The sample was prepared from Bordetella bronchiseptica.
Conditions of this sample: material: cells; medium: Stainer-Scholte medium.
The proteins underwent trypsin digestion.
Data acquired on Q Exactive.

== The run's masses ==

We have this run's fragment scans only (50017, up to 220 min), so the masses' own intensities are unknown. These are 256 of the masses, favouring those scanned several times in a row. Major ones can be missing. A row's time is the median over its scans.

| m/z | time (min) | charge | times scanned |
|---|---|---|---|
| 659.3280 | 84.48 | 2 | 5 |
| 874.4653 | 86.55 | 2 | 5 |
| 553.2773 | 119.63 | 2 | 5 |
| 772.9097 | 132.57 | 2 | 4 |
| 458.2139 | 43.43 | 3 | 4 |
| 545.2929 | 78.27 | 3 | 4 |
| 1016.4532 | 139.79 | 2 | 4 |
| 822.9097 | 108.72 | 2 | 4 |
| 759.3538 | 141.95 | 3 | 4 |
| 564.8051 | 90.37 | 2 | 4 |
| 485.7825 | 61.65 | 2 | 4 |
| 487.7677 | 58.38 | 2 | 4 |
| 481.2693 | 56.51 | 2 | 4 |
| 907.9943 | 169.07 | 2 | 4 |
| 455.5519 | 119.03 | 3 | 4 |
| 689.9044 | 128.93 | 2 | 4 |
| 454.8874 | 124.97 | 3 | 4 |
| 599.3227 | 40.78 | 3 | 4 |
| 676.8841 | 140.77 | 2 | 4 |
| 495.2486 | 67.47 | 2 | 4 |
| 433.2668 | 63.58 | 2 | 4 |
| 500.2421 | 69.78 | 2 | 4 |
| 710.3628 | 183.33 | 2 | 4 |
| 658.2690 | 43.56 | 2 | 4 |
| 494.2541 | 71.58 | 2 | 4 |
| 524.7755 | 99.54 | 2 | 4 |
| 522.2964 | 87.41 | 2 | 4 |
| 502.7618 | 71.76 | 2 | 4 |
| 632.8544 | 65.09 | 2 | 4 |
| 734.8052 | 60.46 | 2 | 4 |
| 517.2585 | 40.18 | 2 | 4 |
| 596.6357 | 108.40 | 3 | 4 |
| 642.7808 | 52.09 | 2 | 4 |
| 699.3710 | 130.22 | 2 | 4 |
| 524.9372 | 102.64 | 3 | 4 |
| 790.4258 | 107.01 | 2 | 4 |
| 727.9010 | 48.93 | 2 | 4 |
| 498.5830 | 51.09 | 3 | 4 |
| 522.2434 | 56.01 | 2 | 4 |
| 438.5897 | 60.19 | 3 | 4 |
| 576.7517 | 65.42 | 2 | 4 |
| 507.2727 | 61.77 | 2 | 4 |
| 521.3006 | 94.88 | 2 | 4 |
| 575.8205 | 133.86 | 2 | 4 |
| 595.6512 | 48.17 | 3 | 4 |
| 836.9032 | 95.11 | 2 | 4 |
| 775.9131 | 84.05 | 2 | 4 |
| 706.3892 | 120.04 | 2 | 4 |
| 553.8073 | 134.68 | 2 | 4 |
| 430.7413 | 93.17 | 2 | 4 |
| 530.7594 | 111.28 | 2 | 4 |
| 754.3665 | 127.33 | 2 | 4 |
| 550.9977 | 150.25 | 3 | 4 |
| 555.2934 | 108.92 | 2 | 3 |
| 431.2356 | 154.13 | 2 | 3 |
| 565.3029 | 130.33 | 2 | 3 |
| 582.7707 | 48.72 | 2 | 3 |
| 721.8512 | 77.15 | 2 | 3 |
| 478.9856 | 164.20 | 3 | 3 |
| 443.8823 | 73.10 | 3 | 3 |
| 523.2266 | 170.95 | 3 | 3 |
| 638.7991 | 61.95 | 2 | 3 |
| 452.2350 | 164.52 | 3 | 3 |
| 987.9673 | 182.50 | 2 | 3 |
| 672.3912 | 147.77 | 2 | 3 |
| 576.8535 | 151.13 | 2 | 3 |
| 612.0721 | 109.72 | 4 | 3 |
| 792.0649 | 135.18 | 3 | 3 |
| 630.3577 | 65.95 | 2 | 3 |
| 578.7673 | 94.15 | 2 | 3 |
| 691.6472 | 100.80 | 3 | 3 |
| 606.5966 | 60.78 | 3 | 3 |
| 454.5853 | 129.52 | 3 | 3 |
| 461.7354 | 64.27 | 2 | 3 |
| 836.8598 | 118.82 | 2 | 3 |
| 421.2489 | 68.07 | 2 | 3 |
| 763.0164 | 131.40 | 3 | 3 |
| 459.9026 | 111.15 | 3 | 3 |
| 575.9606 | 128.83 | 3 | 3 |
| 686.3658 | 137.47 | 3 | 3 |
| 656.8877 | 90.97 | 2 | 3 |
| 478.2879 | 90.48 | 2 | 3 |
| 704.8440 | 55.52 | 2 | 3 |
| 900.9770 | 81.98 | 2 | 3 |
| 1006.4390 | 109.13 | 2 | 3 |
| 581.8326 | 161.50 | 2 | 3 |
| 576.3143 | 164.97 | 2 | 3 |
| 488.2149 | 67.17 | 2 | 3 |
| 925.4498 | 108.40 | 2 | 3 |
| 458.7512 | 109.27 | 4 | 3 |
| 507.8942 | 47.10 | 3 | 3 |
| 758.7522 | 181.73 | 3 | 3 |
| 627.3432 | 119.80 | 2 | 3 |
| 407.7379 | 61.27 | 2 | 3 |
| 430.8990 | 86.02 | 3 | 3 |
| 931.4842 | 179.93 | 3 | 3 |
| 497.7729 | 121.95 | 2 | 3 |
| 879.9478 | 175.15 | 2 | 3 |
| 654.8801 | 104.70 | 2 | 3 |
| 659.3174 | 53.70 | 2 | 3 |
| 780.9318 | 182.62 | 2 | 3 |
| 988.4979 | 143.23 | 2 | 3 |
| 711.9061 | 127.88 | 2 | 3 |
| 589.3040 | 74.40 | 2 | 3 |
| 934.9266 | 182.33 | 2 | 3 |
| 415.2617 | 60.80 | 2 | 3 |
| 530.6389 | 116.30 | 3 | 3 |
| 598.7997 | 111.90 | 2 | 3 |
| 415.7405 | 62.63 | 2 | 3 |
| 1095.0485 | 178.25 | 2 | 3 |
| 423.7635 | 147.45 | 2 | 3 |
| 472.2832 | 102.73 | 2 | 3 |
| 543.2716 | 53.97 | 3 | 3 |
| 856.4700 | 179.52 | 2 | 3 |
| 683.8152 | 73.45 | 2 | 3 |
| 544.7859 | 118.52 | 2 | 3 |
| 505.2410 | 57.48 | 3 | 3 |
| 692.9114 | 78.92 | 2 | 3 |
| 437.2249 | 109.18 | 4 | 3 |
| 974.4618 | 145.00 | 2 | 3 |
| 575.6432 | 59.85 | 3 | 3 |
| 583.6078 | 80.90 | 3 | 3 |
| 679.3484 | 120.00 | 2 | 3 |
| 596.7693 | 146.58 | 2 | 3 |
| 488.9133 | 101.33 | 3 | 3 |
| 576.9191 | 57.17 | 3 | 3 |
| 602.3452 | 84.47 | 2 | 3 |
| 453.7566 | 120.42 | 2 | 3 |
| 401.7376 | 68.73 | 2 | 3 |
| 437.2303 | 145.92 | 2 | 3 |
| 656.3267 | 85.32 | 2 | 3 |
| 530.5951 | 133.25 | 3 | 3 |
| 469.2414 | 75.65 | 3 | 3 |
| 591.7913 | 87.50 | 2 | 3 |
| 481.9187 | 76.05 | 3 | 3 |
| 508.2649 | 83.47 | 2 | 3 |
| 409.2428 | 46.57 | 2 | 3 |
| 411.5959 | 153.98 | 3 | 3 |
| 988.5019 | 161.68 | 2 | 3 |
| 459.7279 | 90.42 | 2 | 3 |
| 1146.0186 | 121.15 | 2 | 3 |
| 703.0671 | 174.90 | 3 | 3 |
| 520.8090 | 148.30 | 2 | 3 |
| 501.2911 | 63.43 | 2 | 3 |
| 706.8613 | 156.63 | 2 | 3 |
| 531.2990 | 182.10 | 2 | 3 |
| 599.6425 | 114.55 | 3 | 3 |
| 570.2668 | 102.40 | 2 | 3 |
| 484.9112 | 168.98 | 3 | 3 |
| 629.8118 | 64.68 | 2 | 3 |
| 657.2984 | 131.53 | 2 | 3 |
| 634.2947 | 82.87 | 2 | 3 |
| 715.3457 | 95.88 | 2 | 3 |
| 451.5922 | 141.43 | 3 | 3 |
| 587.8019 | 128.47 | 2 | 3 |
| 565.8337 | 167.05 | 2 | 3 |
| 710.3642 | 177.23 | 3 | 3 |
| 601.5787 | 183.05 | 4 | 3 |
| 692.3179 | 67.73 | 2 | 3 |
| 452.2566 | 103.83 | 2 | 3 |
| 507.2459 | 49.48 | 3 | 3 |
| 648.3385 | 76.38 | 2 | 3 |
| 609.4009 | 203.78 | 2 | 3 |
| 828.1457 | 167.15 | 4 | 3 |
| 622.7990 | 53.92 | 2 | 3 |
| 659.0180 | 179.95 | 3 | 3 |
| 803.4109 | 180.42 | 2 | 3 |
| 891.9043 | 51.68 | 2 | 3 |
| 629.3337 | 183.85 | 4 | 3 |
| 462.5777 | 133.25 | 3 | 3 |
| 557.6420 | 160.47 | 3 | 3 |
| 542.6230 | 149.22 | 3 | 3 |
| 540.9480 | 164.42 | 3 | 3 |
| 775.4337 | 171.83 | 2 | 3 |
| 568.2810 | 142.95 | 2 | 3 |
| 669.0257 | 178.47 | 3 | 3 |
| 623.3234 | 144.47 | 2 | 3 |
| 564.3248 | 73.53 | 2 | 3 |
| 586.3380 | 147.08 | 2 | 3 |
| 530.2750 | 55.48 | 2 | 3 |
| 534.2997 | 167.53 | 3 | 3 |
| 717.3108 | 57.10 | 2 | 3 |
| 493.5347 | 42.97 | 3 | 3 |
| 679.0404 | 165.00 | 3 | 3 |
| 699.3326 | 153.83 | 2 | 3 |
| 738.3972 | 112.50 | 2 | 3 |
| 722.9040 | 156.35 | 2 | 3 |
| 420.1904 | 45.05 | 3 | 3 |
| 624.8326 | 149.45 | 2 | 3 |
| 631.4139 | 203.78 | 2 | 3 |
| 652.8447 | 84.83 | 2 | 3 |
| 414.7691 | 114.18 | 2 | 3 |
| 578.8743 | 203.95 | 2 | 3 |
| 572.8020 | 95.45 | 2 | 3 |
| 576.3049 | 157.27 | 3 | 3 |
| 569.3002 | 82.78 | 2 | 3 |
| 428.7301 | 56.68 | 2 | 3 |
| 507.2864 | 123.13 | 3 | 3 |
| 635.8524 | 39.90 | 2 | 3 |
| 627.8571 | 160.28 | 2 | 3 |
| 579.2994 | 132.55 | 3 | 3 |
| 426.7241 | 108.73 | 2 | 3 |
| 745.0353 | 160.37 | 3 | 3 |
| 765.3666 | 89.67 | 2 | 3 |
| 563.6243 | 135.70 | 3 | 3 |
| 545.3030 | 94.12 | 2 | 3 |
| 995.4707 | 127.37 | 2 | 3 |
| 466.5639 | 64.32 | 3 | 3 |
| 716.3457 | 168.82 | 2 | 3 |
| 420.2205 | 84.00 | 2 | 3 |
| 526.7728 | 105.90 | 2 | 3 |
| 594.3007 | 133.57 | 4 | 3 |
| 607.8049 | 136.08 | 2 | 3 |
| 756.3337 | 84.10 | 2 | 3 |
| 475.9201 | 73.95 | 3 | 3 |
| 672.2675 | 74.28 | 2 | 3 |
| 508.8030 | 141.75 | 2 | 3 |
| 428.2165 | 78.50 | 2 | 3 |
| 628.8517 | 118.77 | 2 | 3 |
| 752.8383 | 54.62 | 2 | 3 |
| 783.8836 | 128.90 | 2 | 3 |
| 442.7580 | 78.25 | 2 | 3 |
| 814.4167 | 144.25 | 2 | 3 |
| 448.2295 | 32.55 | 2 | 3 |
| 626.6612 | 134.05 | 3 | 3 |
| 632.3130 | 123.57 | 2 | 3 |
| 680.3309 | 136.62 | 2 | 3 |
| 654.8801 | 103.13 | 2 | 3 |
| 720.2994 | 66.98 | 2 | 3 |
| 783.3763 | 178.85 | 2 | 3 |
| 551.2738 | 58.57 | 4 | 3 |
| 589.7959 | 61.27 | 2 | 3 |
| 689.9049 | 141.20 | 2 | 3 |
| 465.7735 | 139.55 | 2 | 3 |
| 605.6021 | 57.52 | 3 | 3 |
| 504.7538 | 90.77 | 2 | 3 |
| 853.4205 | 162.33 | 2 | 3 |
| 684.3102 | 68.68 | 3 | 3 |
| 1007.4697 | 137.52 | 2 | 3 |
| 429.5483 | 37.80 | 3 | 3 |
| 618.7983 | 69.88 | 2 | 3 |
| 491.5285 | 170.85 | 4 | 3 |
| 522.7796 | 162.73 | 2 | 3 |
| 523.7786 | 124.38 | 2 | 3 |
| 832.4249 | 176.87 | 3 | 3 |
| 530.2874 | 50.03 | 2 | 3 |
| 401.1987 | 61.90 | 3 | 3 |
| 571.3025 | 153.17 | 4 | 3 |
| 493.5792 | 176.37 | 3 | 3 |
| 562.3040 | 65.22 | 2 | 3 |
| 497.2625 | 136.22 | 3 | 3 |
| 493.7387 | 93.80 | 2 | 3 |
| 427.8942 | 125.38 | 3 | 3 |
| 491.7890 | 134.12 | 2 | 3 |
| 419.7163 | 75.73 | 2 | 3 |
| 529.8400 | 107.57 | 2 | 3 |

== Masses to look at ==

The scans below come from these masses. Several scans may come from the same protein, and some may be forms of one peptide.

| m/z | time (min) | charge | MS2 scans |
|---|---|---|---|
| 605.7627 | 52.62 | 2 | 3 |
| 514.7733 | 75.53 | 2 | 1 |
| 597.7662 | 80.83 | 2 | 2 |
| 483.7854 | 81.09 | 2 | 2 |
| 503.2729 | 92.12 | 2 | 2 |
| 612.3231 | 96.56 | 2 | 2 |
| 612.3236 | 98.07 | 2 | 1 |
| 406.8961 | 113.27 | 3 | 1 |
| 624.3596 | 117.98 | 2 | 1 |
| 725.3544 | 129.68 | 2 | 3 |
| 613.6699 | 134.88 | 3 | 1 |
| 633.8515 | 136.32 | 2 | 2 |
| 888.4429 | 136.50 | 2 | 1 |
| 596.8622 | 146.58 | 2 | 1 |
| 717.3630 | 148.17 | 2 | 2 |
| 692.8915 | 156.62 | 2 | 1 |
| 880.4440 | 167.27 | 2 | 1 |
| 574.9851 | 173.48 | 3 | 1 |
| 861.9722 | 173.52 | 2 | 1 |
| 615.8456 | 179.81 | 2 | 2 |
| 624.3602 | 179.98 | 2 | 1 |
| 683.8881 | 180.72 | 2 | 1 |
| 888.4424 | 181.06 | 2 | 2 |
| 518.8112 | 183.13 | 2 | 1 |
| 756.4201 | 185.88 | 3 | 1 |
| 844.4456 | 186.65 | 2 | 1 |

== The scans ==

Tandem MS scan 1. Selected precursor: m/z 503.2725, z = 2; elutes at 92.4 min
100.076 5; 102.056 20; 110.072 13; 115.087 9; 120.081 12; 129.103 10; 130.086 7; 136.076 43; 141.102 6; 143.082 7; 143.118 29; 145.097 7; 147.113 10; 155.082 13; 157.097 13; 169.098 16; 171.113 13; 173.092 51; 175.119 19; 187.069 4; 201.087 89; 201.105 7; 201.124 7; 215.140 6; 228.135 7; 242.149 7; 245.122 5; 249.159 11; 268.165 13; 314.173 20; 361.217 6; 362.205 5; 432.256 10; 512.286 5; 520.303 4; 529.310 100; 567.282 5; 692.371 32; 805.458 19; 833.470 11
Annotation: y(1) +R 175.119; y(3) +VS 361.217; y(4) +A 432.256; y(5) +P 529.310; y(6) +Y 692.371; y(7) +L 805.458; b(2) +AE 201.087; b(3) +L 314.173; y(2)-NH3 245.122; y(5)-NH3 512.286; a(2) 173.092; int(PA-CO) 141.102; int(AV-CO) 143.118; int(PA) 169.098; int(AV) 171.113; int(PAV) 268.165; imm E 102.056; imm Y 136.076
Sequence: AELYPAVSR - very high
From: Molybdopterin molybdenumtransferase (moeA, A0A0H3LJC5)

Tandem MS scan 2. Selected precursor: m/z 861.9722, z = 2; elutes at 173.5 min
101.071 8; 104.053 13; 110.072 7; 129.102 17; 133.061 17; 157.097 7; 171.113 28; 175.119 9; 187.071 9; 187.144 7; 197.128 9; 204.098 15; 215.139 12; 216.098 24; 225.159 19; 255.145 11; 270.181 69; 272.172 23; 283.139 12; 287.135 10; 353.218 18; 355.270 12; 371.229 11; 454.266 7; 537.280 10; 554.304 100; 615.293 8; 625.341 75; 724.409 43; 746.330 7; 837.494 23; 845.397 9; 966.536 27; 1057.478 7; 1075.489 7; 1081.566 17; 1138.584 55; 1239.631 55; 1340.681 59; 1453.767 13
Annotation: y(1) +R 175.119; y(2) +P 272.172; y(5) +PGQ 554.304; y(6) +A 625.341; y(7) +V 724.409; y(8) +L 837.494; y(9) +E 966.536; y(10) +D 1081.566; y(11) +G 1138.584; y(12) +T 1239.631; y(13) +T 1340.681; y(14) +L 1453.767; b(2) +IG 171.113; b(3) +V 270.181; y(2)-NH3 255.145; y(5)-NH3 537.280; int(GV-CO) 129.102; int(GV) 157.097; int(LT-CO) 187.144; int(LT-H2O) 197.128; int(LT) 215.139; int(PGQ) 283.139; int(GVLT) 371.229; imm Q 101.071
Sequence: IGVLTTGDELVAPGQPR - very high
From: Molybdopterin molybdenumtransferase (moeA, A0A0H3LJC5)

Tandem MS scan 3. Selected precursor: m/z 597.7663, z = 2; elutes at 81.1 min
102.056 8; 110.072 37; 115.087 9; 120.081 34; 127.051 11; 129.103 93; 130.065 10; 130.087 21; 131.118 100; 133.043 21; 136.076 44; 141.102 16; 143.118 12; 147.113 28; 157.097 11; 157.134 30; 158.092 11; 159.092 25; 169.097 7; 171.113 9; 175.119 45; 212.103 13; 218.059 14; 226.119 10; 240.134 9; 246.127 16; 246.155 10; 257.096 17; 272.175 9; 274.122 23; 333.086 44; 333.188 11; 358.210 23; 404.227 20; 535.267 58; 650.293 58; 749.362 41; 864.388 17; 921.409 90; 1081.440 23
Annotation: y(1) +R 175.119; y(2) +A 246.155; y(3) +S 333.188; y(4) +A 404.227; y(5) +M 535.267; y(6) +D 650.293; y(7) +V 749.362; y(8) +D 864.388; y(9) +G 921.409; y(10) +C[+57.0215] 1081.440; b(2) +LC[+57.0215] 274.122; y(1)-NH3 158.092; a(2) 246.127; int(C[+57.0215]GD) 333.086; imm C(cam) 133.043
Sequence: LC[+57.0215]GDVDMASAR - very high
From: Bifunctional protein FolD (folD, Q7WJG1)

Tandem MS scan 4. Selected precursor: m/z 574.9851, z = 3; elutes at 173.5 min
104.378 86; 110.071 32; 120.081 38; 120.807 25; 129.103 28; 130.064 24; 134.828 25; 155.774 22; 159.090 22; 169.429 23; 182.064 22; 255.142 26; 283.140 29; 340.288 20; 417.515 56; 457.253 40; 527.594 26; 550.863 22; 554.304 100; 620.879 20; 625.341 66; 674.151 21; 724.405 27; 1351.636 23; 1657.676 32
The same neutral mass as scan 2, in a different charge state and at about the same time. The peaks in common include that scan's y(5), y(6) and y(7).
Annotation: y(4) 457.253; y(5) +P 554.304; y(6) +A 625.341; y(7) +V 724.405; y(2)-NH3 255.142; int(PGQ) 283.140
Sequence: IGVLTTGDELVAPGQPR - high
From: Molybdopterin molybdenumtransferase (moeA, A0A0H3LJC5)

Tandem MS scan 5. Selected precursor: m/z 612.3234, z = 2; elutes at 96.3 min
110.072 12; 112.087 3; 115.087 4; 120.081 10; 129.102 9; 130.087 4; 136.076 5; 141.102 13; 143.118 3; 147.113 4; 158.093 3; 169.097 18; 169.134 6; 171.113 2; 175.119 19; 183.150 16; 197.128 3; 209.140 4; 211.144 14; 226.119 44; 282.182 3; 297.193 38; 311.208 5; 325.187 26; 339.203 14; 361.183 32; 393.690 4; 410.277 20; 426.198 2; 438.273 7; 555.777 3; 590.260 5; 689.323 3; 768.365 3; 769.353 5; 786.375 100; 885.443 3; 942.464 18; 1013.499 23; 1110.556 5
Annotation: y(1) +R 175.119; y(3) +GE 361.183; y(5) +ND 590.260; y(6) +V 689.323; y(7) +P 786.375; y(7)++ 393.690; y(8) +V 885.443; y(9) +G 942.464; y(10) +A 1013.499; y(11) +P 1110.556; y(11)++ 555.777; b(2) +LP 211.144; b(3) +A 282.182; b(4) +G 339.203; b(5) +V 438.273; y(1)-NH3 158.093; y(7)-H2O 768.365; y(7)-NH3 769.353; a(2) 183.150; a(4) 311.208; a(5) 410.277; int(PA-CO) 141.102; int(PA) 169.097; int(VP-CO) 169.134; int(VP) 197.128; int(PAG) 226.119; int(PAGV) 325.187; int(PVND) 426.198; imm R-NH3 112.087
Sequence: LPAGVPVNDGER - very high
From: Molybdopterin molybdenumtransferase (moeA, A0A0H3LJC5)

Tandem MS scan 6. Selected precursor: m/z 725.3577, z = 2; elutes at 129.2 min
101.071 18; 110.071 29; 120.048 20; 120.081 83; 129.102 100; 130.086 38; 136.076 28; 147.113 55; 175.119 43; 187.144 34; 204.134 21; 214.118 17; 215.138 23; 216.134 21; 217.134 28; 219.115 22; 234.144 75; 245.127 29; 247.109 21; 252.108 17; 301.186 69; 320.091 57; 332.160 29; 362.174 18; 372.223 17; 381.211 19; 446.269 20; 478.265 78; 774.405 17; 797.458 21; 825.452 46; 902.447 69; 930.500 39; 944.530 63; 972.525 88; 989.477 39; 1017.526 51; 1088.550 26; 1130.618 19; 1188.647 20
Annotation: y(1) +R 175.119; y(8) 902.447; y(9) +S 989.477; y(10) +V 1088.550; b(2) +TL 215.138; b(3) +M[+15.9949] 362.174; a(2) 187.144
Sequence: TLM[+15.9949]VSPATASNWR - high
From: 3-hydroxyacyl-CoA dehydrogenase, NAD binding domain protein (L490_4408, A0ABR4RMZ7)
Likely interfering peptide: DGM[+15.9949]LSGVNVDATVR (2+, m/z 725.35): b(3) 320.091; y(4) 446.269; y(7) 774.405; y(9) 930.500; y(10) 1017.526; y(11) 1130.618

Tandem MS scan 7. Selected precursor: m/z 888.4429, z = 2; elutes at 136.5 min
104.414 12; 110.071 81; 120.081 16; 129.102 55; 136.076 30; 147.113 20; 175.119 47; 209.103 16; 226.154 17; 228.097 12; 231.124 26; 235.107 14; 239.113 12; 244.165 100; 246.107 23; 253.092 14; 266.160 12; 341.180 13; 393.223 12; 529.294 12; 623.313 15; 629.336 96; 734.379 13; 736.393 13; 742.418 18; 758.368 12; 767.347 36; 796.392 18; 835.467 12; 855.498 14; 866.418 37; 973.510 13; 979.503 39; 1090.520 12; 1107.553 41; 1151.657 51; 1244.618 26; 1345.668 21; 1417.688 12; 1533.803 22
Annotation: y(1) +R 175.119; y(6) 629.336; y(7) +I 742.418; y(8) +L 855.498; y(11) +PQA 1151.657; b(2) +AY 235.107; b(12) 1244.618; imm Y 136.076
Sequence: AYAGDM[+15.9949]PQALIPGQATR - high
From: Molybdopterin molybdenumtransferase (moeA, A0A0H3LJC5)
Likely interfering peptide: SGTLATHQIVGMGEAFR (2+, m/z 887.95): b(3) 246.107; y(3) 393.223; y(7) 767.347; b(8) 796.392; y(8) 866.418; y(9) 979.503; y(10) 1107.553; y(12) 1345.668

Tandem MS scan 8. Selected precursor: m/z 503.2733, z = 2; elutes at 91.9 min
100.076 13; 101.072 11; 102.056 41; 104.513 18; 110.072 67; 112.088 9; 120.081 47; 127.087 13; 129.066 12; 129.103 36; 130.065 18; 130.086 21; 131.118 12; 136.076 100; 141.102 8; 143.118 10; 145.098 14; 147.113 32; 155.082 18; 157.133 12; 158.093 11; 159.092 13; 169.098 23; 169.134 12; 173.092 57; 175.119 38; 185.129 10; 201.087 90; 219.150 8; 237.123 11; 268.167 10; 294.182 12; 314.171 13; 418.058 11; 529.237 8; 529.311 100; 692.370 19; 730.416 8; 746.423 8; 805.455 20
Same precursor as scan 1. The peaks in common include that scan's b(2), b(3), y(1), y(5), y(6) and y(7).
Annotation: y(1) +R 175.119; y(5) 529.311; y(6) +Y 692.370; y(7) +L 805.455; b(2) +AE 201.087; b(3) +L 314.171; y(1)-NH3 158.093; a(2) 173.092; int(PA-CO) 141.102; int(PA) 169.098; int(PAV) 268.167; imm E 102.056; imm R-NH3 112.088; imm Y 136.076
Sequence: AELYPAVSR - very high
From: Molybdopterin molybdenumtransferase (moeA, A0A0H3LJC5)

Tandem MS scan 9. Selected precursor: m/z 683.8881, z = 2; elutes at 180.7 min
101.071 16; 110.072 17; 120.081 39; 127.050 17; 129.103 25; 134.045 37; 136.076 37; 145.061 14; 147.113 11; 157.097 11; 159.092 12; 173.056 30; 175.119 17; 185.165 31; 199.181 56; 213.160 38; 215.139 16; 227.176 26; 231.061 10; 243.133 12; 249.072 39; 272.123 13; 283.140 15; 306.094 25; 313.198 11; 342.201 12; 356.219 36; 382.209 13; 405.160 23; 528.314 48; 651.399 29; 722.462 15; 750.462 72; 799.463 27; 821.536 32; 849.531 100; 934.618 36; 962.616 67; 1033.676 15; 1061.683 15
Annotation: y(1) +D 134.045; y(2) +D 249.072; y(3) +G 306.094; y(4) +V 405.160; b(2) +GV 157.097; b(3) +R 313.198; b(7) 651.399; b(8) +V 750.462; b(9) +V 849.531; b(10) +L 962.616; b(11) +V 1061.683; y(2)-H2O 231.061; a(2) 129.103; a(8) 722.462; a(9) 821.536; a(10) 934.618; int(GD-CO) 145.061; int(GD) 173.056; int(VL-CO) 185.165; int(VL) 213.160; int(VGD) 272.123
Sequence: GVRPGLAVVLVGDD - very high
From: Bifunctional protein FolD (folD, Q7WJG1)

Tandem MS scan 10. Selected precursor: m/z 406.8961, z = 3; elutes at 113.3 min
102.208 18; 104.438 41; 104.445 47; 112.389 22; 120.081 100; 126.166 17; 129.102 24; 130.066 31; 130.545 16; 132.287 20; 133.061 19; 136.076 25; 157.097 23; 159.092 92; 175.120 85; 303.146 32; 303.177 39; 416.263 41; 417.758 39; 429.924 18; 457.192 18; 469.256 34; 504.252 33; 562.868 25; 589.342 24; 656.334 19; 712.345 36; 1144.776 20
Annotation: y(1) +R 175.120; y(2) +Q 303.177; y(3) +L 416.263; b(4) 504.252; b(2)-NH3 303.146; imm Y 136.076; imm W 159.092
Sequence: YRPSLWLQR - high
From: 3-hydroxyacyl-CoA dehydrogenase, NAD binding domain protein (L490_4408, A0ABR4RMZ7)

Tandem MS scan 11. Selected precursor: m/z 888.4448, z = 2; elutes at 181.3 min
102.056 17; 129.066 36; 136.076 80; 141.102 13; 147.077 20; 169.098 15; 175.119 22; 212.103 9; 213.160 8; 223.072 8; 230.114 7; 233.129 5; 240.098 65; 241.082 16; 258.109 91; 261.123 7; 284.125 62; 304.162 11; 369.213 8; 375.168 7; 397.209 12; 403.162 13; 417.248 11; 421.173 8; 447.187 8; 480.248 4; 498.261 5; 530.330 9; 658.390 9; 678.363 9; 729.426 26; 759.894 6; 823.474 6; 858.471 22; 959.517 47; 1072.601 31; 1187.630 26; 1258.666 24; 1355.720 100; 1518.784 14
Annotation: y(1) +R 175.119; y(2) +E 304.162; y(3) +L 417.248; y(4) +L 530.330; y(5) +Q 658.390; y(6) +A 729.426; y(7) +E 858.471; y(8) +T 959.517; y(9) +L 1072.601; y(10) +D 1187.630; y(11) +A 1258.666; y(12) +P 1355.720; y(12)++ 678.363; y(13) +Y 1518.784; y(13)++ 759.894; b(2) +EQ 258.109; b(3) +Y 421.173; b(2)-H2O 240.098; b(2)-NH3 241.082; b(3)-H2O 403.162; a(1) 102.056; a(2) 230.114; int(PA-CO) 141.102; int(PA) 169.098; int(YP-CO) 233.129; int(YP) 261.123; int(PAD) 284.125; int(PADL) 397.209; int(YPAD) 447.187; int(PADLT) 498.261; imm Y 136.076
Sequence: EQYPADLTEAQLLER - very high
From: Bifunctional protein FolD (folD, Q7WJG1)

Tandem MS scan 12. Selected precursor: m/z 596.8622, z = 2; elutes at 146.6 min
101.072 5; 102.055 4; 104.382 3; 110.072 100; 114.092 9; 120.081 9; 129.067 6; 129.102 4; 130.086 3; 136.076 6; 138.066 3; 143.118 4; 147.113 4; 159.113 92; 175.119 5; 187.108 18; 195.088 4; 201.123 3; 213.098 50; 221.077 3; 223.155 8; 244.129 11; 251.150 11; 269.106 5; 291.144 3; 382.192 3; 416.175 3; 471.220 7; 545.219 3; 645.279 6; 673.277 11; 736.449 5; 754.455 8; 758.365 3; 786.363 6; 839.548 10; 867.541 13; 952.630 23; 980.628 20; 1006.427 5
Annotation: y(2) +HG 213.098; b(7) 754.455; b(8) +L 867.541; b(9) +L 980.628; y(2)-H2O 195.088; b(7)-H2O 736.449; a(8) 839.548; a(9) 952.630; imm Q 101.072; imm H 110.072
Sequence: RVQLGLSLLHG - high
From: 3-hydroxyacyl-CoA dehydrogenase, NAD binding domain protein (L490_4408, A0ABR4RMZ7)

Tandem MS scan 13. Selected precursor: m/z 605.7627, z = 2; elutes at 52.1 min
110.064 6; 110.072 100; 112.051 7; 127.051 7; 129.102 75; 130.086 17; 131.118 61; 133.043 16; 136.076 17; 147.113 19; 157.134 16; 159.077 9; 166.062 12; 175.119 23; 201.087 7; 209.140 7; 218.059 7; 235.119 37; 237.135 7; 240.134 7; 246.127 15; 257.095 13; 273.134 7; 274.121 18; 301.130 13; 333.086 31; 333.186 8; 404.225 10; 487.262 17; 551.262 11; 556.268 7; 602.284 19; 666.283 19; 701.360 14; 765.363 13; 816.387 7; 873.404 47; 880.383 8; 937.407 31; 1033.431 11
Relative to scan 3, this peptide measures about 15.99 Da heavier. Shared peaks include that scan's b(2), y(1), y(3) and y(4). Shifted by that mass: that scan's y(5) to 551.262, y(6) to 666.283, y(7) to 765.363, y(8) to 880.383, y(9) to 937.407.
Annotation: y(1) +R 175.119; y(3) +SA 333.186; y(4) +A 404.225; y(5) +M[+15.9949] 551.262; y(6) +D 666.283; y(7) +V 765.363; y(8) +D 880.383; y(9) +G 937.407; b(2) +LC[+57.0215] 274.121; y(5)-CH4SO 487.262; y(7)-CH4SO 701.360; y(8)-CH4SO 816.387; y(9)-CH4SO 873.404; y(10)-CH4SO 1033.431; a(2) 246.127; int(C[+57.0215]GD) 333.086; imm C(cam) 133.043
Sequence: LC[+57.0215]GDVDM[+15.9949]ASAR - very high
From: Bifunctional protein FolD (folD, Q7WJG1)

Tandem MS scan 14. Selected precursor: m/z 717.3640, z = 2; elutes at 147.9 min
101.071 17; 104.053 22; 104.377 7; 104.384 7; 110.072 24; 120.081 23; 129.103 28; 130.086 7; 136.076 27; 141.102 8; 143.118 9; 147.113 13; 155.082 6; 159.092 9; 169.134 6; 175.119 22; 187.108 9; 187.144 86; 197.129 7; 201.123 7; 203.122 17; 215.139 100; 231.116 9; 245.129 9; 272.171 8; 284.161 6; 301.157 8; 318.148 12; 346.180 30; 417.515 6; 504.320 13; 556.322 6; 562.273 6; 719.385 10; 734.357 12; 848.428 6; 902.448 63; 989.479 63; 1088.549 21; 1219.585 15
Compared with scan 6, this peptide measures about 15.99 Da lighter. Shared peaks include that scan's b(2), y(1), y(8), y(9) and y(10). Shifted by that mass: scan 6's b(3) to 346.180.
Annotation: y(1) +R 175.119; y(4) +SNW 562.273; y(6) +TA 734.357; y(8) +PA 902.448; y(9) +S 989.479; y(10) +V 1088.549; y(11) +M 1219.585; b(2) +TL 215.139; b(3) +M 346.180; b(2)-H2O 197.129; a(2) 187.144; int(VS) 187.108; int(MV-CO) 203.122; int(MV) 231.116; int(LM) 245.129; int(VSP) 284.161; int(MVS) 318.148; imm M 104.053; imm W 159.092
Sequence: TLMVSPATASNWR - very high
From: 3-hydroxyacyl-CoA dehydrogenase, NAD binding domain protein (L490_4408, A0ABR4RMZ7)

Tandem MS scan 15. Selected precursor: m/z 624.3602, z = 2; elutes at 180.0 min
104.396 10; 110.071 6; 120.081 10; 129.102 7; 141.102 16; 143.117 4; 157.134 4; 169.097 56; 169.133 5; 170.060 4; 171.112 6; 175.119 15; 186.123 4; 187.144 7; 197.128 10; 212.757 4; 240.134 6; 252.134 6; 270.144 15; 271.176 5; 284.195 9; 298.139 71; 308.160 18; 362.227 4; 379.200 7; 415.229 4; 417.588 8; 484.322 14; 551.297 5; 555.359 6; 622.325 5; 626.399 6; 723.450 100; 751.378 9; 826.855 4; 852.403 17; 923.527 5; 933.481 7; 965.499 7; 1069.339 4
Annotation: y(1) +R 175.119; y(4) +PVL 484.322; y(5) +A 555.359; y(6) +A 626.399; y(7) +P 723.450; y(7)++ 362.227; y(9) +AE 923.527; b(6) 622.325; y(2)-NH3 271.176; b(3)-NH3 308.160; b(4)-NH3 379.200; int(PAA) 240.134; int(PAE) 298.139
Sequence: QVPAEPAAPVLR - very high
From: 3-hydroxyacyl-CoA dehydrogenase, NAD binding domain protein (L490_4408, A0ABR4RMZ7)

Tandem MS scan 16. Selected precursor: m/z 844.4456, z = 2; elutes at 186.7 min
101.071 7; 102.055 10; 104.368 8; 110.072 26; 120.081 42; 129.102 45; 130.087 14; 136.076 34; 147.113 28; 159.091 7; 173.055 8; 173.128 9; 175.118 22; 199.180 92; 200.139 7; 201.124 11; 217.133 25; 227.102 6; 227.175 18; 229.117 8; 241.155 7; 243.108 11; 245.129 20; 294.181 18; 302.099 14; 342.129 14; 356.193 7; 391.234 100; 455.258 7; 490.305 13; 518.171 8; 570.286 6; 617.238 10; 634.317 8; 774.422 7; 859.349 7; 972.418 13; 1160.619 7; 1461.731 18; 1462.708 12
Annotation: none
Sequence: unidentified

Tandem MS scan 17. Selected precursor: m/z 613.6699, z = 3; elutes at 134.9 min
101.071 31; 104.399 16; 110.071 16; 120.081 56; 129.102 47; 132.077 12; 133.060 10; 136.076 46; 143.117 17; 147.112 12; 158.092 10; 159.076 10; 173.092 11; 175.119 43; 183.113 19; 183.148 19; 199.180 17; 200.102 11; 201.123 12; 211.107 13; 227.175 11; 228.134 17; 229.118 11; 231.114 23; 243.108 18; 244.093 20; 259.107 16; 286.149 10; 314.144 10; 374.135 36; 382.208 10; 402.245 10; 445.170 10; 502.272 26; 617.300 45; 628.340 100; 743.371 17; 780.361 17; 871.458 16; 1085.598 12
Annotation: y(1) +R 175.119; y(3) +LN 402.245; y(5) +PE 628.340; y(6) +D 743.371; y(7) +K 871.458; y(9) +TL 1085.598; b(2) +LN 228.134; y(1)-NH3 158.092; b(2)-NH3 211.107; int(NQA) 314.144; imm Q 101.071
Sequence: LNQAVVETLKDPELNR - high
From: Tripartite tricarboxylate transporter family receptor (L490_1015, A0ABR4RE01)

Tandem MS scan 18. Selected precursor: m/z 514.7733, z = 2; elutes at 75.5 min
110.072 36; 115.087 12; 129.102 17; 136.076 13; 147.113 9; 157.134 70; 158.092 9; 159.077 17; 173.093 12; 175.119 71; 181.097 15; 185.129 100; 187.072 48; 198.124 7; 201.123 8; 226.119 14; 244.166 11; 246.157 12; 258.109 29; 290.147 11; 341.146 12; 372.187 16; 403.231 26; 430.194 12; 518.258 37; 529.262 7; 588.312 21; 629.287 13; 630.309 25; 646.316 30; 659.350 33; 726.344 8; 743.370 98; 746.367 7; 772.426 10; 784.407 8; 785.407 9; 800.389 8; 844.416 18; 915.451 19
Annotation: y(1) +R 175.119; y(2) +D 290.147; y(3) +I 403.231; y(4) +D 518.258; y(5) +Q 646.316; y(6) +P 743.370; y(6)++ 372.187; y(7) +T 844.416; y(8) +A 915.451; b(2) +IA 185.129; y(1)-NH3 158.092; y(5)-NH3 629.287; y(6)-NH3 726.344; a(2) 157.134; int(AT) 173.093; int(PQ-CO) 198.124; int(PQ) 226.119; int(PQD) 341.146
Sequence: IATPQDIDR - very high
From: 3-hydroxyacyl-CoA dehydrogenase, NAD binding domain protein (L490_4408, A0ABR4RMZ7)

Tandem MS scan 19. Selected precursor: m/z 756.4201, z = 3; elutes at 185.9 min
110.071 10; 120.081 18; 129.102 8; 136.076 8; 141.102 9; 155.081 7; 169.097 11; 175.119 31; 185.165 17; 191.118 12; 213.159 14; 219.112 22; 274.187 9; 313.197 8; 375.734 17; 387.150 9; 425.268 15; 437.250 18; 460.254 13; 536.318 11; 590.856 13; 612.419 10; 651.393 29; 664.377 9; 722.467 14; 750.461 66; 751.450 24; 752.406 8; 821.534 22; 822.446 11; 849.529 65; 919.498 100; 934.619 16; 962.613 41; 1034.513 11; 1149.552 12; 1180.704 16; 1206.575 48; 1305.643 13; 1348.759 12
Compared with scan 9, the neutral mass is about 900.48 Da heavier. The peaks in common include that scan's b(3), b(7), b(8), b(9) and b(10). Moved by the same mass: that scan's y(2) to 1149.552 (y(10) here), y(3) to 1206.575 (y(11) here), y(4) to 1305.643 (y(12) here).
Annotation: y(1) +R 175.119; y(2) +V 274.187; y(3) +Y 437.250; y(4) +V 536.318; y(5) +Q 664.377; y(7) +AS 822.446; y(8) +P 919.498; y(8)++ 460.254; y(10) +DD 1149.552; y(11) +G 1206.575; y(12) +V 1305.643; b(3) +GVR 313.197; b(7) 651.393; b(8) +V 750.461; b(8)++ 375.734; b(9) +V 849.529; b(9)++ 425.268; b(10) +L 962.613; b(14) 1348.759; a(2) 129.102; a(8) 722.467; a(9) 821.534; a(10) 934.619; int(PA-CO) 141.102; int(PG) 155.081; int(PA) 169.097; int(VL-CO) 185.165; int(VL) 213.159; int(VGDD) 387.150; imm Y 136.076
Sequence: GVRPGLAVVLVGDDPASQVYVR - very high
From: Bifunctional protein FolD (folD, Q7WJG1)

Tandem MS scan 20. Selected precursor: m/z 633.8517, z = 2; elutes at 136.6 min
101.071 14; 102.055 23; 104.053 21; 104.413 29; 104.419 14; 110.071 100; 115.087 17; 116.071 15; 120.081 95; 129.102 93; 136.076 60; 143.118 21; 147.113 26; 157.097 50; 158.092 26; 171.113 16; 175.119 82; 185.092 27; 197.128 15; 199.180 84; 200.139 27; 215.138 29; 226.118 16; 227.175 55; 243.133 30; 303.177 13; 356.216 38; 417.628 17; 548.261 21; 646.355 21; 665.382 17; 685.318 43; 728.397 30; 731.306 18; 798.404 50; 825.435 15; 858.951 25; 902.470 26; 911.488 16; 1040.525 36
Annotation: y(1) +R 175.119; y(2) +Q 303.177; y(4) +NM 548.261; y(5) +H 685.318; y(6) +L 798.404; y(7) +I 911.488; y(8) +E 1040.525; b(2) +LL 227.175; b(3) +E 356.216; y(1)-NH3 158.092; a(2) 199.180; int(LE-CO) 215.138; int(LE) 243.133; imm Q 101.071; imm E 102.055; imm M 104.053; imm H 110.071
Sequence: LLEILHNMQR - very high
From: 3-hydroxyacyl-CoA dehydrogenase, NAD binding domain protein (L490_4408, A0ABR4RMZ7)

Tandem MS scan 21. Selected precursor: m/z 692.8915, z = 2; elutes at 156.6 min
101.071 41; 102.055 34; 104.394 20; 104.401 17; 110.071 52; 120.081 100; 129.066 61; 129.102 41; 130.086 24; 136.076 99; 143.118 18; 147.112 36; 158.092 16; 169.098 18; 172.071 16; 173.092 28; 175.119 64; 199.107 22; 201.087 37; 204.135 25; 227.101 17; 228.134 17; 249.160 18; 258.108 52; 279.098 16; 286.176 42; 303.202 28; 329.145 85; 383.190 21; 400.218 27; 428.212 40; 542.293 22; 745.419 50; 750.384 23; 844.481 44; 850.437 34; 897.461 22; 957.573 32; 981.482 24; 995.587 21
Annotation: y(1) +K 147.112; y(2) +G 204.135; y(3) +V 303.202; y(8) 745.419; y(9) +V 844.481; y(10) +I 957.573; b(2) +GA 129.066; b(3) +E 258.108; b(4) +A 329.145; b(5) +V 428.212; y(1)-H2O 129.102; y(1)-NH3 130.086; y(3)-NH3 286.176; a(2) 101.071; a(5) 400.218; int(VGA) 228.134; imm E 102.055
Sequence: GAEAVIVGASNIVGK - very high
From: Bifunctional protein FolD (folD, Q7WJG1)

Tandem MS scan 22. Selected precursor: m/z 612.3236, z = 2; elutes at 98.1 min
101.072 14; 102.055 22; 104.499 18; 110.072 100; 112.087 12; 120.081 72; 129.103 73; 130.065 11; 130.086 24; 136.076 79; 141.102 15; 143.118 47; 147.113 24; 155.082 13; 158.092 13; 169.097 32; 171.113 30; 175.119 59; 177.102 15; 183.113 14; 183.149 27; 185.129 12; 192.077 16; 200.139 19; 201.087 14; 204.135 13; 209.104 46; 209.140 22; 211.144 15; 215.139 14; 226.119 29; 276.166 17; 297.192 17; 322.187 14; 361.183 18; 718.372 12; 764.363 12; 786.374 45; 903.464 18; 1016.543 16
The same precursor as scan 5, but 2 min later. The peaks in common include that scan's b(2), y(1), y(3) and y(7).
Annotation: y(1) +R 175.119; y(3) +GE 361.183; y(7) 786.374; b(2) +LP 211.144; y(1)-NH3 158.092; b(10)-NH3 903.464; a(2) 183.149; imm E 102.055; imm R-NH3 112.087
Sequence: LPAGVPVNDGER - high
From: Molybdopterin molybdenumtransferase (moeA, A0A0H3LJC5)

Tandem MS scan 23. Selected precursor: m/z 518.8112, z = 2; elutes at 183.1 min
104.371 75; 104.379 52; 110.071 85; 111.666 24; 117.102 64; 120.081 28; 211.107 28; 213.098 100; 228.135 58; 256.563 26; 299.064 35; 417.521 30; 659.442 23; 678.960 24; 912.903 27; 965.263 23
Annotation: y(2) +HG 213.098; b(2) +VQ 228.135; b(2)-NH3 211.107; imm H 110.071
Sequence: VQLGLSLLHG - low
From: 3-hydroxyacyl-CoA dehydrogenase, NAD binding domain protein (L490_4408, A0ABR4RMZ7), if the peptide is right

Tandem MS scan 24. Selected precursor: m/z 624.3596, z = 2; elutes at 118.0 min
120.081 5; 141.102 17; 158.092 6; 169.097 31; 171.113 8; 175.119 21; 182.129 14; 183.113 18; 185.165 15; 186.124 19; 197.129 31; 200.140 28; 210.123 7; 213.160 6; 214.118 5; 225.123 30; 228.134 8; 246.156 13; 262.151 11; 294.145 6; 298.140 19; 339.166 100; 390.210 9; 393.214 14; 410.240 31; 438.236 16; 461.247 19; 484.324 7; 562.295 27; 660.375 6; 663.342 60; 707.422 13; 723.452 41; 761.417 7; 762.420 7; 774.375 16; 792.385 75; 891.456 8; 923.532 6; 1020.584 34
The same precursor as scan 15, but 62 min earlier. Shared peaks include that scan's y(1), y(4), y(7) and y(9).
Annotation: y(1) +R 175.119; y(4) +PVL 484.324; y(7) +PAA 723.452; y(9) +AE 923.532; y(10) +P 1020.584; b(2) +QV 228.134; y(1)-NH3 158.092; b(2)-H2O 210.123; a(2) 200.140
Sequence: QVPAEPAAPVLR - high
From: 3-hydroxyacyl-CoA dehydrogenase, NAD binding domain protein (L490_4408, A0ABR4RMZ7)
Likely interfering peptide: QLNVETTAQSR (2+, m/z 623.82): y(2) 262.151; y(3) 390.210; y(4) 461.247; y(5) 562.295; y(6) 663.342; y(7) 792.385; y(8) 891.456

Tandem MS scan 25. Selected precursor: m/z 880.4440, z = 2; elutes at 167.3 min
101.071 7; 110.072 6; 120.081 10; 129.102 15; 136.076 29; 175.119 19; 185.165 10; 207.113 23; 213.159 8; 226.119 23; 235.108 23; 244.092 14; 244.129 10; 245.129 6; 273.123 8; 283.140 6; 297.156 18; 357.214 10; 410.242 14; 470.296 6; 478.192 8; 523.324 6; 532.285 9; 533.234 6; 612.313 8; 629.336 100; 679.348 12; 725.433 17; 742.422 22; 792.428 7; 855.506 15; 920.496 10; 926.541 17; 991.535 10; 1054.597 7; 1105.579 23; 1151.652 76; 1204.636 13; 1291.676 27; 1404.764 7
Compared with scan 7, the neutral mass is about 16.00 Da lighter. The peaks in common include scan 7's b(2), y(1), y(6), y(7), y(8) and y(11).
Annotation: y(1) +R 175.119; y(5) 532.285; y(6) +P 629.336; y(7) +I 742.422; y(8) +L 855.506; y(9) +A 926.541; y(10) +Q 1054.597; y(11) +P 1151.652; b(2) +AY 235.108; b(5) +AGD 478.192; y(6)-NH3 612.313; a(2) 207.113; int(PQ) 226.119; int(AGD) 244.092; int(PGQ) 283.140; int(PQA) 297.156; int(PQAL) 410.242; int(PQALI) 523.324; imm Q 101.071; imm Y 136.076
Sequence: AYAGDMPQALIPGQATR - very high
From: Molybdopterin molybdenumtransferase (moeA, A0A0H3LJC5)
Likely interfering peptide: KDLLSVNAQIFTAQGR (2+, m/z 880.99): b(2) 244.129; b(3) 357.214; b(4) 470.296; y(6) 679.348; y(8) 920.496; y(9) 991.535; y(10) 1105.579; y(11) 1204.636; y(12) 1291.676; y(13) 1404.764

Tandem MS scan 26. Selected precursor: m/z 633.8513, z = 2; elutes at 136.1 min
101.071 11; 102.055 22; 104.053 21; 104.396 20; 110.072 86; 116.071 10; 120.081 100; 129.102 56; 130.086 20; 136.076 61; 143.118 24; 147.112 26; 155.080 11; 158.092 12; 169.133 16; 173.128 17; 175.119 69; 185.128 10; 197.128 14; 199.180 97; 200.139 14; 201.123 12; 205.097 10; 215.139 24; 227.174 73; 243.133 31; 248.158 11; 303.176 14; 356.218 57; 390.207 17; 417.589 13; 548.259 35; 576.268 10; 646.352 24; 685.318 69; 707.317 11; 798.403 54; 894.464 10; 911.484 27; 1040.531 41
The same precursor as scan 20. Recurring here: scan 20's b(3), y(1), y(2), y(4), y(5), y(6), y(7) and y(8).
Annotation: y(1) +R 175.119; y(2) +Q 303.176; y(4) +NM 548.259; y(5) +H 685.318; y(6) +L 798.403; y(7) +I 911.484; y(8) +E 1040.531; b(2) +LL 227.174; b(3) +E 356.218; y(1)-NH3 158.092; y(7)-NH3 894.464; a(2) 199.180; int(LE-CO) 215.139; int(LE) 243.133; imm Q 101.071; imm E 102.055; imm M 104.053; imm H 110.072
Sequence: LLEILHNMQR - very high
From: 3-hydroxyacyl-CoA dehydrogenase, NAD binding domain protein (L490_4408, A0ABR4RMZ7)

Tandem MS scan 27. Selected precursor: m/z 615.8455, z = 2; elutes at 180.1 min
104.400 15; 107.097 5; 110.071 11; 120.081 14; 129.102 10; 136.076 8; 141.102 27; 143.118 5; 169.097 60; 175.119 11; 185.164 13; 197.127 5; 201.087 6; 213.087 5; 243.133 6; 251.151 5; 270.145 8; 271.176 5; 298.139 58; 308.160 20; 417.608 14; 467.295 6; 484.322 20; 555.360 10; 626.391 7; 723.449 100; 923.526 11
Relative to scan 24, the neutral mass is about 17.03 Da lighter. The peaks in common include scan 24's y(1), y(4), y(7) and y(9).
Annotation: y(1) +R 175.119; y(4) +PVL 484.322; y(5) +A 555.360; y(6) +A 626.391; y(7) +P 723.449; y(9) +AE 923.526; b(3) +[-17.0265]-QVP 308.160; y(2)-NH3 271.176; y(4)-NH3 467.295; int(PA-CO) 141.102; int(PA) 169.097; int(VP) 197.127; int(AE) 201.087; int(PAE) 298.139
Sequence: [-17.0265]-QVPAEPAAPVLR - very high
From: 3-hydroxyacyl-CoA dehydrogenase, NAD binding domain protein (L490_4408, A0ABR4RMZ7)

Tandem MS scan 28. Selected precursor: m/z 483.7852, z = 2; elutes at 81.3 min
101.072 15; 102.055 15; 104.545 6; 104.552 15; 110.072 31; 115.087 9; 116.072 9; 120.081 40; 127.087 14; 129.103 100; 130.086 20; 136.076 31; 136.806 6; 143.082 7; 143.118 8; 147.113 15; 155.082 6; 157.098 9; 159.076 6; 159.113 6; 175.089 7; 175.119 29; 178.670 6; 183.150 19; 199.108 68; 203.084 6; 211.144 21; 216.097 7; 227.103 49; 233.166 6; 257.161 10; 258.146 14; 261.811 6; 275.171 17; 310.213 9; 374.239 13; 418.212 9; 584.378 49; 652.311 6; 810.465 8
Annotation: y(1) +K 147.113; y(2) +Q 275.171; y(3) +V 374.239; y(5) +PI 584.378; y(7) +PE 810.465; b(2) +GV 157.098; y(1)-NH3 130.086; y(2)-H2O 257.161; y(2)-NH3 258.146; a(2) 129.103; int(PIV) 310.213; imm Q 101.072; imm E 102.055
Sequence: GVPEPIVQK - very high
From: Tripartite tricarboxylate transporter family receptor (L490_1949, A0ABR4RCR6)

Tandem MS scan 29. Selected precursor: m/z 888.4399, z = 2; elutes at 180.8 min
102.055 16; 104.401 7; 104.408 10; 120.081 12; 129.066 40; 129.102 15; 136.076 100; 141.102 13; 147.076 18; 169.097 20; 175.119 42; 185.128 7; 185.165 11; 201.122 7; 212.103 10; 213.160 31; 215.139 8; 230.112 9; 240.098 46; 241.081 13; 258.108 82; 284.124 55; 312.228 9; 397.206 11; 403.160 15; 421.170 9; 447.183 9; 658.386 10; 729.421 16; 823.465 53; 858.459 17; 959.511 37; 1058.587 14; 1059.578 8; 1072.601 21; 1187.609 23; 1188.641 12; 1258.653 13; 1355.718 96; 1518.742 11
Same precursor as scan 11. Shared peaks include that scan's y(5), y(6), y(7), y(8), y(9), y(10), y(11) and y(12).
Annotation: y(1) +R 175.119; y(5) 658.386; y(6) +A 729.421; y(7) +E 858.459; y(8) +T 959.511; y(9) +L 1072.601; y(10) +D 1187.609; y(11) +A 1258.653; y(12) +P 1355.718; b(2) +EQ 258.108; b(3) +Y 421.170; b(2)-H2O 240.098; b(2)-NH3 241.081; b(3)-H2O 403.160; a(1) 102.055; a(2) 230.112; int(PA-CO) 141.102; int(PA) 169.097; int(LT) 215.139; int(PAD) 284.124; int(PADL) 397.206; int(YPAD) 447.183; imm Y 136.076
Sequence: EQYPADLTEAQLLER - very high
From: Bifunctional protein FolD (folD, Q7WJG1)

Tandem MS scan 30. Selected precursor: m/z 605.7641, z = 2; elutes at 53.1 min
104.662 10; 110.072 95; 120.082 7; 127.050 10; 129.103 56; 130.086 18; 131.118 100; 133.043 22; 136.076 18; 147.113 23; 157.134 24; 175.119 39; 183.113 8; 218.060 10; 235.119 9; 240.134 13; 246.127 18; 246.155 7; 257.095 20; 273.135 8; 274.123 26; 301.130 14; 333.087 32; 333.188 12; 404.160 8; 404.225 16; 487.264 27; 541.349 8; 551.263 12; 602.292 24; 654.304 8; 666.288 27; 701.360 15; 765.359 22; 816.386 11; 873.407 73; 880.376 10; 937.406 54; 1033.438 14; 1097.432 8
The same precursor as scan 13. Shared peaks include scan 13's y(1), y(3), y(4), y(5), y(6), y(7), y(8) and y(9).
Annotation: y(1) +R 175.119; y(2) +A 246.155; y(3) +S 333.188; y(4) +A 404.225; y(5) +M[+15.9949] 551.263; y(6) +D 666.288; y(7) +V 765.359; y(8) +D 880.376; y(9) +G 937.406; y(10) +C[+57.0215] 1097.432; b(2) +LC[+57.0215] 274.123; y(5)-CH4SO 487.264; y(6)-CH4SO 602.292; y(7)-CH4SO 701.360; y(8)-CH4SO 816.386; y(9)-CH4SO 873.407; y(10)-CH4SO 1033.438; a(2) 246.127; int(C[+57.0215]GD) 333.087; imm C(cam) 133.043
Sequence: LC[+57.0215]GDVDM[+15.9949]ASAR - very high
From: Bifunctional protein FolD (folD, Q7WJG1)

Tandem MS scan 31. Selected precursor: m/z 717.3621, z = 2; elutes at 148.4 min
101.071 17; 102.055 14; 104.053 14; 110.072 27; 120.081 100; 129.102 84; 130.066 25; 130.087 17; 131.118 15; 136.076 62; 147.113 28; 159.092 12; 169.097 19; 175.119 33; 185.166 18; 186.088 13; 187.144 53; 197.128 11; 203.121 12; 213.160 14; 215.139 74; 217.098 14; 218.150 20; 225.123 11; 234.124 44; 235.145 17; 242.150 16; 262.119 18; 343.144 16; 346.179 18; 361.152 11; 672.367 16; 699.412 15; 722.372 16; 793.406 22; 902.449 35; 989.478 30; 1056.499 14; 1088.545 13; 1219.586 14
Same precursor as scan 14. Recurring here: that scan's b(2), b(3), y(1), y(8), y(9), y(10) and y(11).
Annotation: y(1) +R 175.119; y(8) 902.449; y(9) +S 989.478; y(10) +V 1088.545; y(11) +M 1219.586; b(2) +TL 215.139; b(3) +M 346.179; b(2)-H2O 197.128; b(11)-NH3 1056.499; a(2) 187.144; imm M 104.053; imm W 159.092
Sequence: TLMVSPATASNWR - high
From: 3-hydroxyacyl-CoA dehydrogenase, NAD binding domain protein (L490_4408, A0ABR4RMZ7)

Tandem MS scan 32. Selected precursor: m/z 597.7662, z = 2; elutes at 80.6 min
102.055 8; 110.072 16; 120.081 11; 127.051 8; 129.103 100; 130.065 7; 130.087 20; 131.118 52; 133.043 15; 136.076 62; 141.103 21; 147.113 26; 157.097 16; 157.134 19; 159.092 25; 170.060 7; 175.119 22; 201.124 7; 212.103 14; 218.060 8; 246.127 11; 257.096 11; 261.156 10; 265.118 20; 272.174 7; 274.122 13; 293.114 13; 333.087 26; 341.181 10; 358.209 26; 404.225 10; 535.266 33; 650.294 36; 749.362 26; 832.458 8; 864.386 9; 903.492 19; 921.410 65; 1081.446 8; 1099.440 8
Same precursor as scan 3. Shared peaks include scan 3's y(1), y(4), y(5), y(6), y(7), y(8), y(9) and y(10).
Annotation: y(1) +R 175.119; y(4) +ASA 404.225; y(5) +M 535.266; y(6) +D 650.294; y(7) +V 749.362; y(8) +D 864.386; y(9) +G 921.410; y(10) +C[+57.0215] 1081.446; b(2) +LC[+57.0215] 274.122; a(2) 246.127; int(C[+57.0215]GD) 333.087; imm C(cam) 133.043
Sequence: LC[+57.0215]GDVDMASAR - very high
From: Bifunctional protein FolD (folD, Q7WJG1)

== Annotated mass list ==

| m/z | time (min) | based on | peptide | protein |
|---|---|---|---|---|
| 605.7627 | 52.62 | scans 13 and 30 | LC[+57.0215]GDVDM[+15.9949]ASAR | folD |
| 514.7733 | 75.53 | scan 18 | IATPQDIDR | 3-hydroxyacyl-CoA dehydrogenase, NAD binding domain protein (A0ABR4RMZ7) |
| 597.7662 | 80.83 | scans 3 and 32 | LC[+57.0215]GDVDMASAR | folD |
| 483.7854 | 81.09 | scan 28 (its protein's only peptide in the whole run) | GVPEPIVQK | Tripartite tricarboxylate transporter family receptor (A0ABR4RCR6) (rests on one peptide) |
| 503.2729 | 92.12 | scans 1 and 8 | AELYPAVSR | moeA |
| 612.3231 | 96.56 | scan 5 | LPAGVPVNDGER | moeA |
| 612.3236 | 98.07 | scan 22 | LPAGVPVNDGER | moeA |
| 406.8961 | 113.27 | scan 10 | YRPSLWLQR | 3-hydroxyacyl-CoA dehydrogenase, NAD binding domain protein (A0ABR4RMZ7) |
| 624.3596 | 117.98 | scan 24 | QVPAEPAAPVLR | 3-hydroxyacyl-CoA dehydrogenase, NAD binding domain protein (A0ABR4RMZ7) |
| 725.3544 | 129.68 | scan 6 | TLM[+15.9949]VSPATASNWR | 3-hydroxyacyl-CoA dehydrogenase, NAD binding domain protein (A0ABR4RMZ7) |
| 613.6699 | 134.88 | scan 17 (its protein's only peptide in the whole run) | LNQAVVETLKDPELNR | Tripartite tricarboxylate transporter family receptor (A0ABR4RE01) (rests on one peptide) |
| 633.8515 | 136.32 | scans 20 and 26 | LLEILHNMQR | 3-hydroxyacyl-CoA dehydrogenase, NAD binding domain protein (A0ABR4RMZ7) |
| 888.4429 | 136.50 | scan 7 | AYAGDM[+15.9949]PQALIPGQATR | moeA |
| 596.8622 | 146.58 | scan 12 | RVQLGLSLLHG | 3-hydroxyacyl-CoA dehydrogenase, NAD binding domain protein (A0ABR4RMZ7) |
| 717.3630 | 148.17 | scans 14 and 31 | TLMVSPATASNWR | 3-hydroxyacyl-CoA dehydrogenase, NAD binding domain protein (A0ABR4RMZ7) |
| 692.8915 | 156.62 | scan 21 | GAEAVIVGASNIVGK | folD |
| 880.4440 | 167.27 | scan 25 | AYAGDMPQALIPGQATR | moeA |
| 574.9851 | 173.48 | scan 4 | IGVLTTGDELVAPGQPR | moeA |
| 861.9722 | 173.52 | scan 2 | IGVLTTGDELVAPGQPR | moeA |
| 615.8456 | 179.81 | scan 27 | [-17.0265]-QVPAEPAAPVLR | 3-hydroxyacyl-CoA dehydrogenase, NAD binding domain protein (A0ABR4RMZ7) |
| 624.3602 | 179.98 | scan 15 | QVPAEPAAPVLR | 3-hydroxyacyl-CoA dehydrogenase, NAD binding domain protein (A0ABR4RMZ7) |
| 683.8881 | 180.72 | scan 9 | GVRPGLAVVLVGDD | folD |
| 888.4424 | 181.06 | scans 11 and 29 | EQYPADLTEAQLLER | folD |
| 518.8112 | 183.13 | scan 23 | VQLGLSLLHG (uncertain) | 3-hydroxyacyl-CoA dehydrogenase, NAD binding domain protein (A0ABR4RMZ7), if the peptide is right |
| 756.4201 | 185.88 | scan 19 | GVRPGLAVVLVGDDPASQVYVR | folD |
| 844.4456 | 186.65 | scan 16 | not assigned | - |

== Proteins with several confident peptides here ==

- Scans 1, 2, 4, 5, 7, 8, 22 and 25: 4 peptides of Molybdopterin molybdenumtransferase (moeA, A0A0H3LJC5). These scans cover residues 74-90, 173-189, 317-325 and 379-390 of its 401 residues.
- Scans 3, 9, 11, 13, 19, 21, 29, 30 and 32: 5 peptides of Bifunctional protein FolD (folD, Q7WJG1). These scans cover residues 30-51, 67-81, 158-172 and 239-249 of its 283 residues.
- Scans 6, 10, 12, 14, 15, 18, 20, 24, 26, 27 and 31: 6 peptides of 3-hydroxyacyl-CoA dehydrogenase, NAD binding domain protein (L490_4408, A0ABR4RMZ7). These scans cover residues 290-301, 381-393, 437-445, 469-478 and 485-504 of its 504 residues. Scan 23 may belong here too.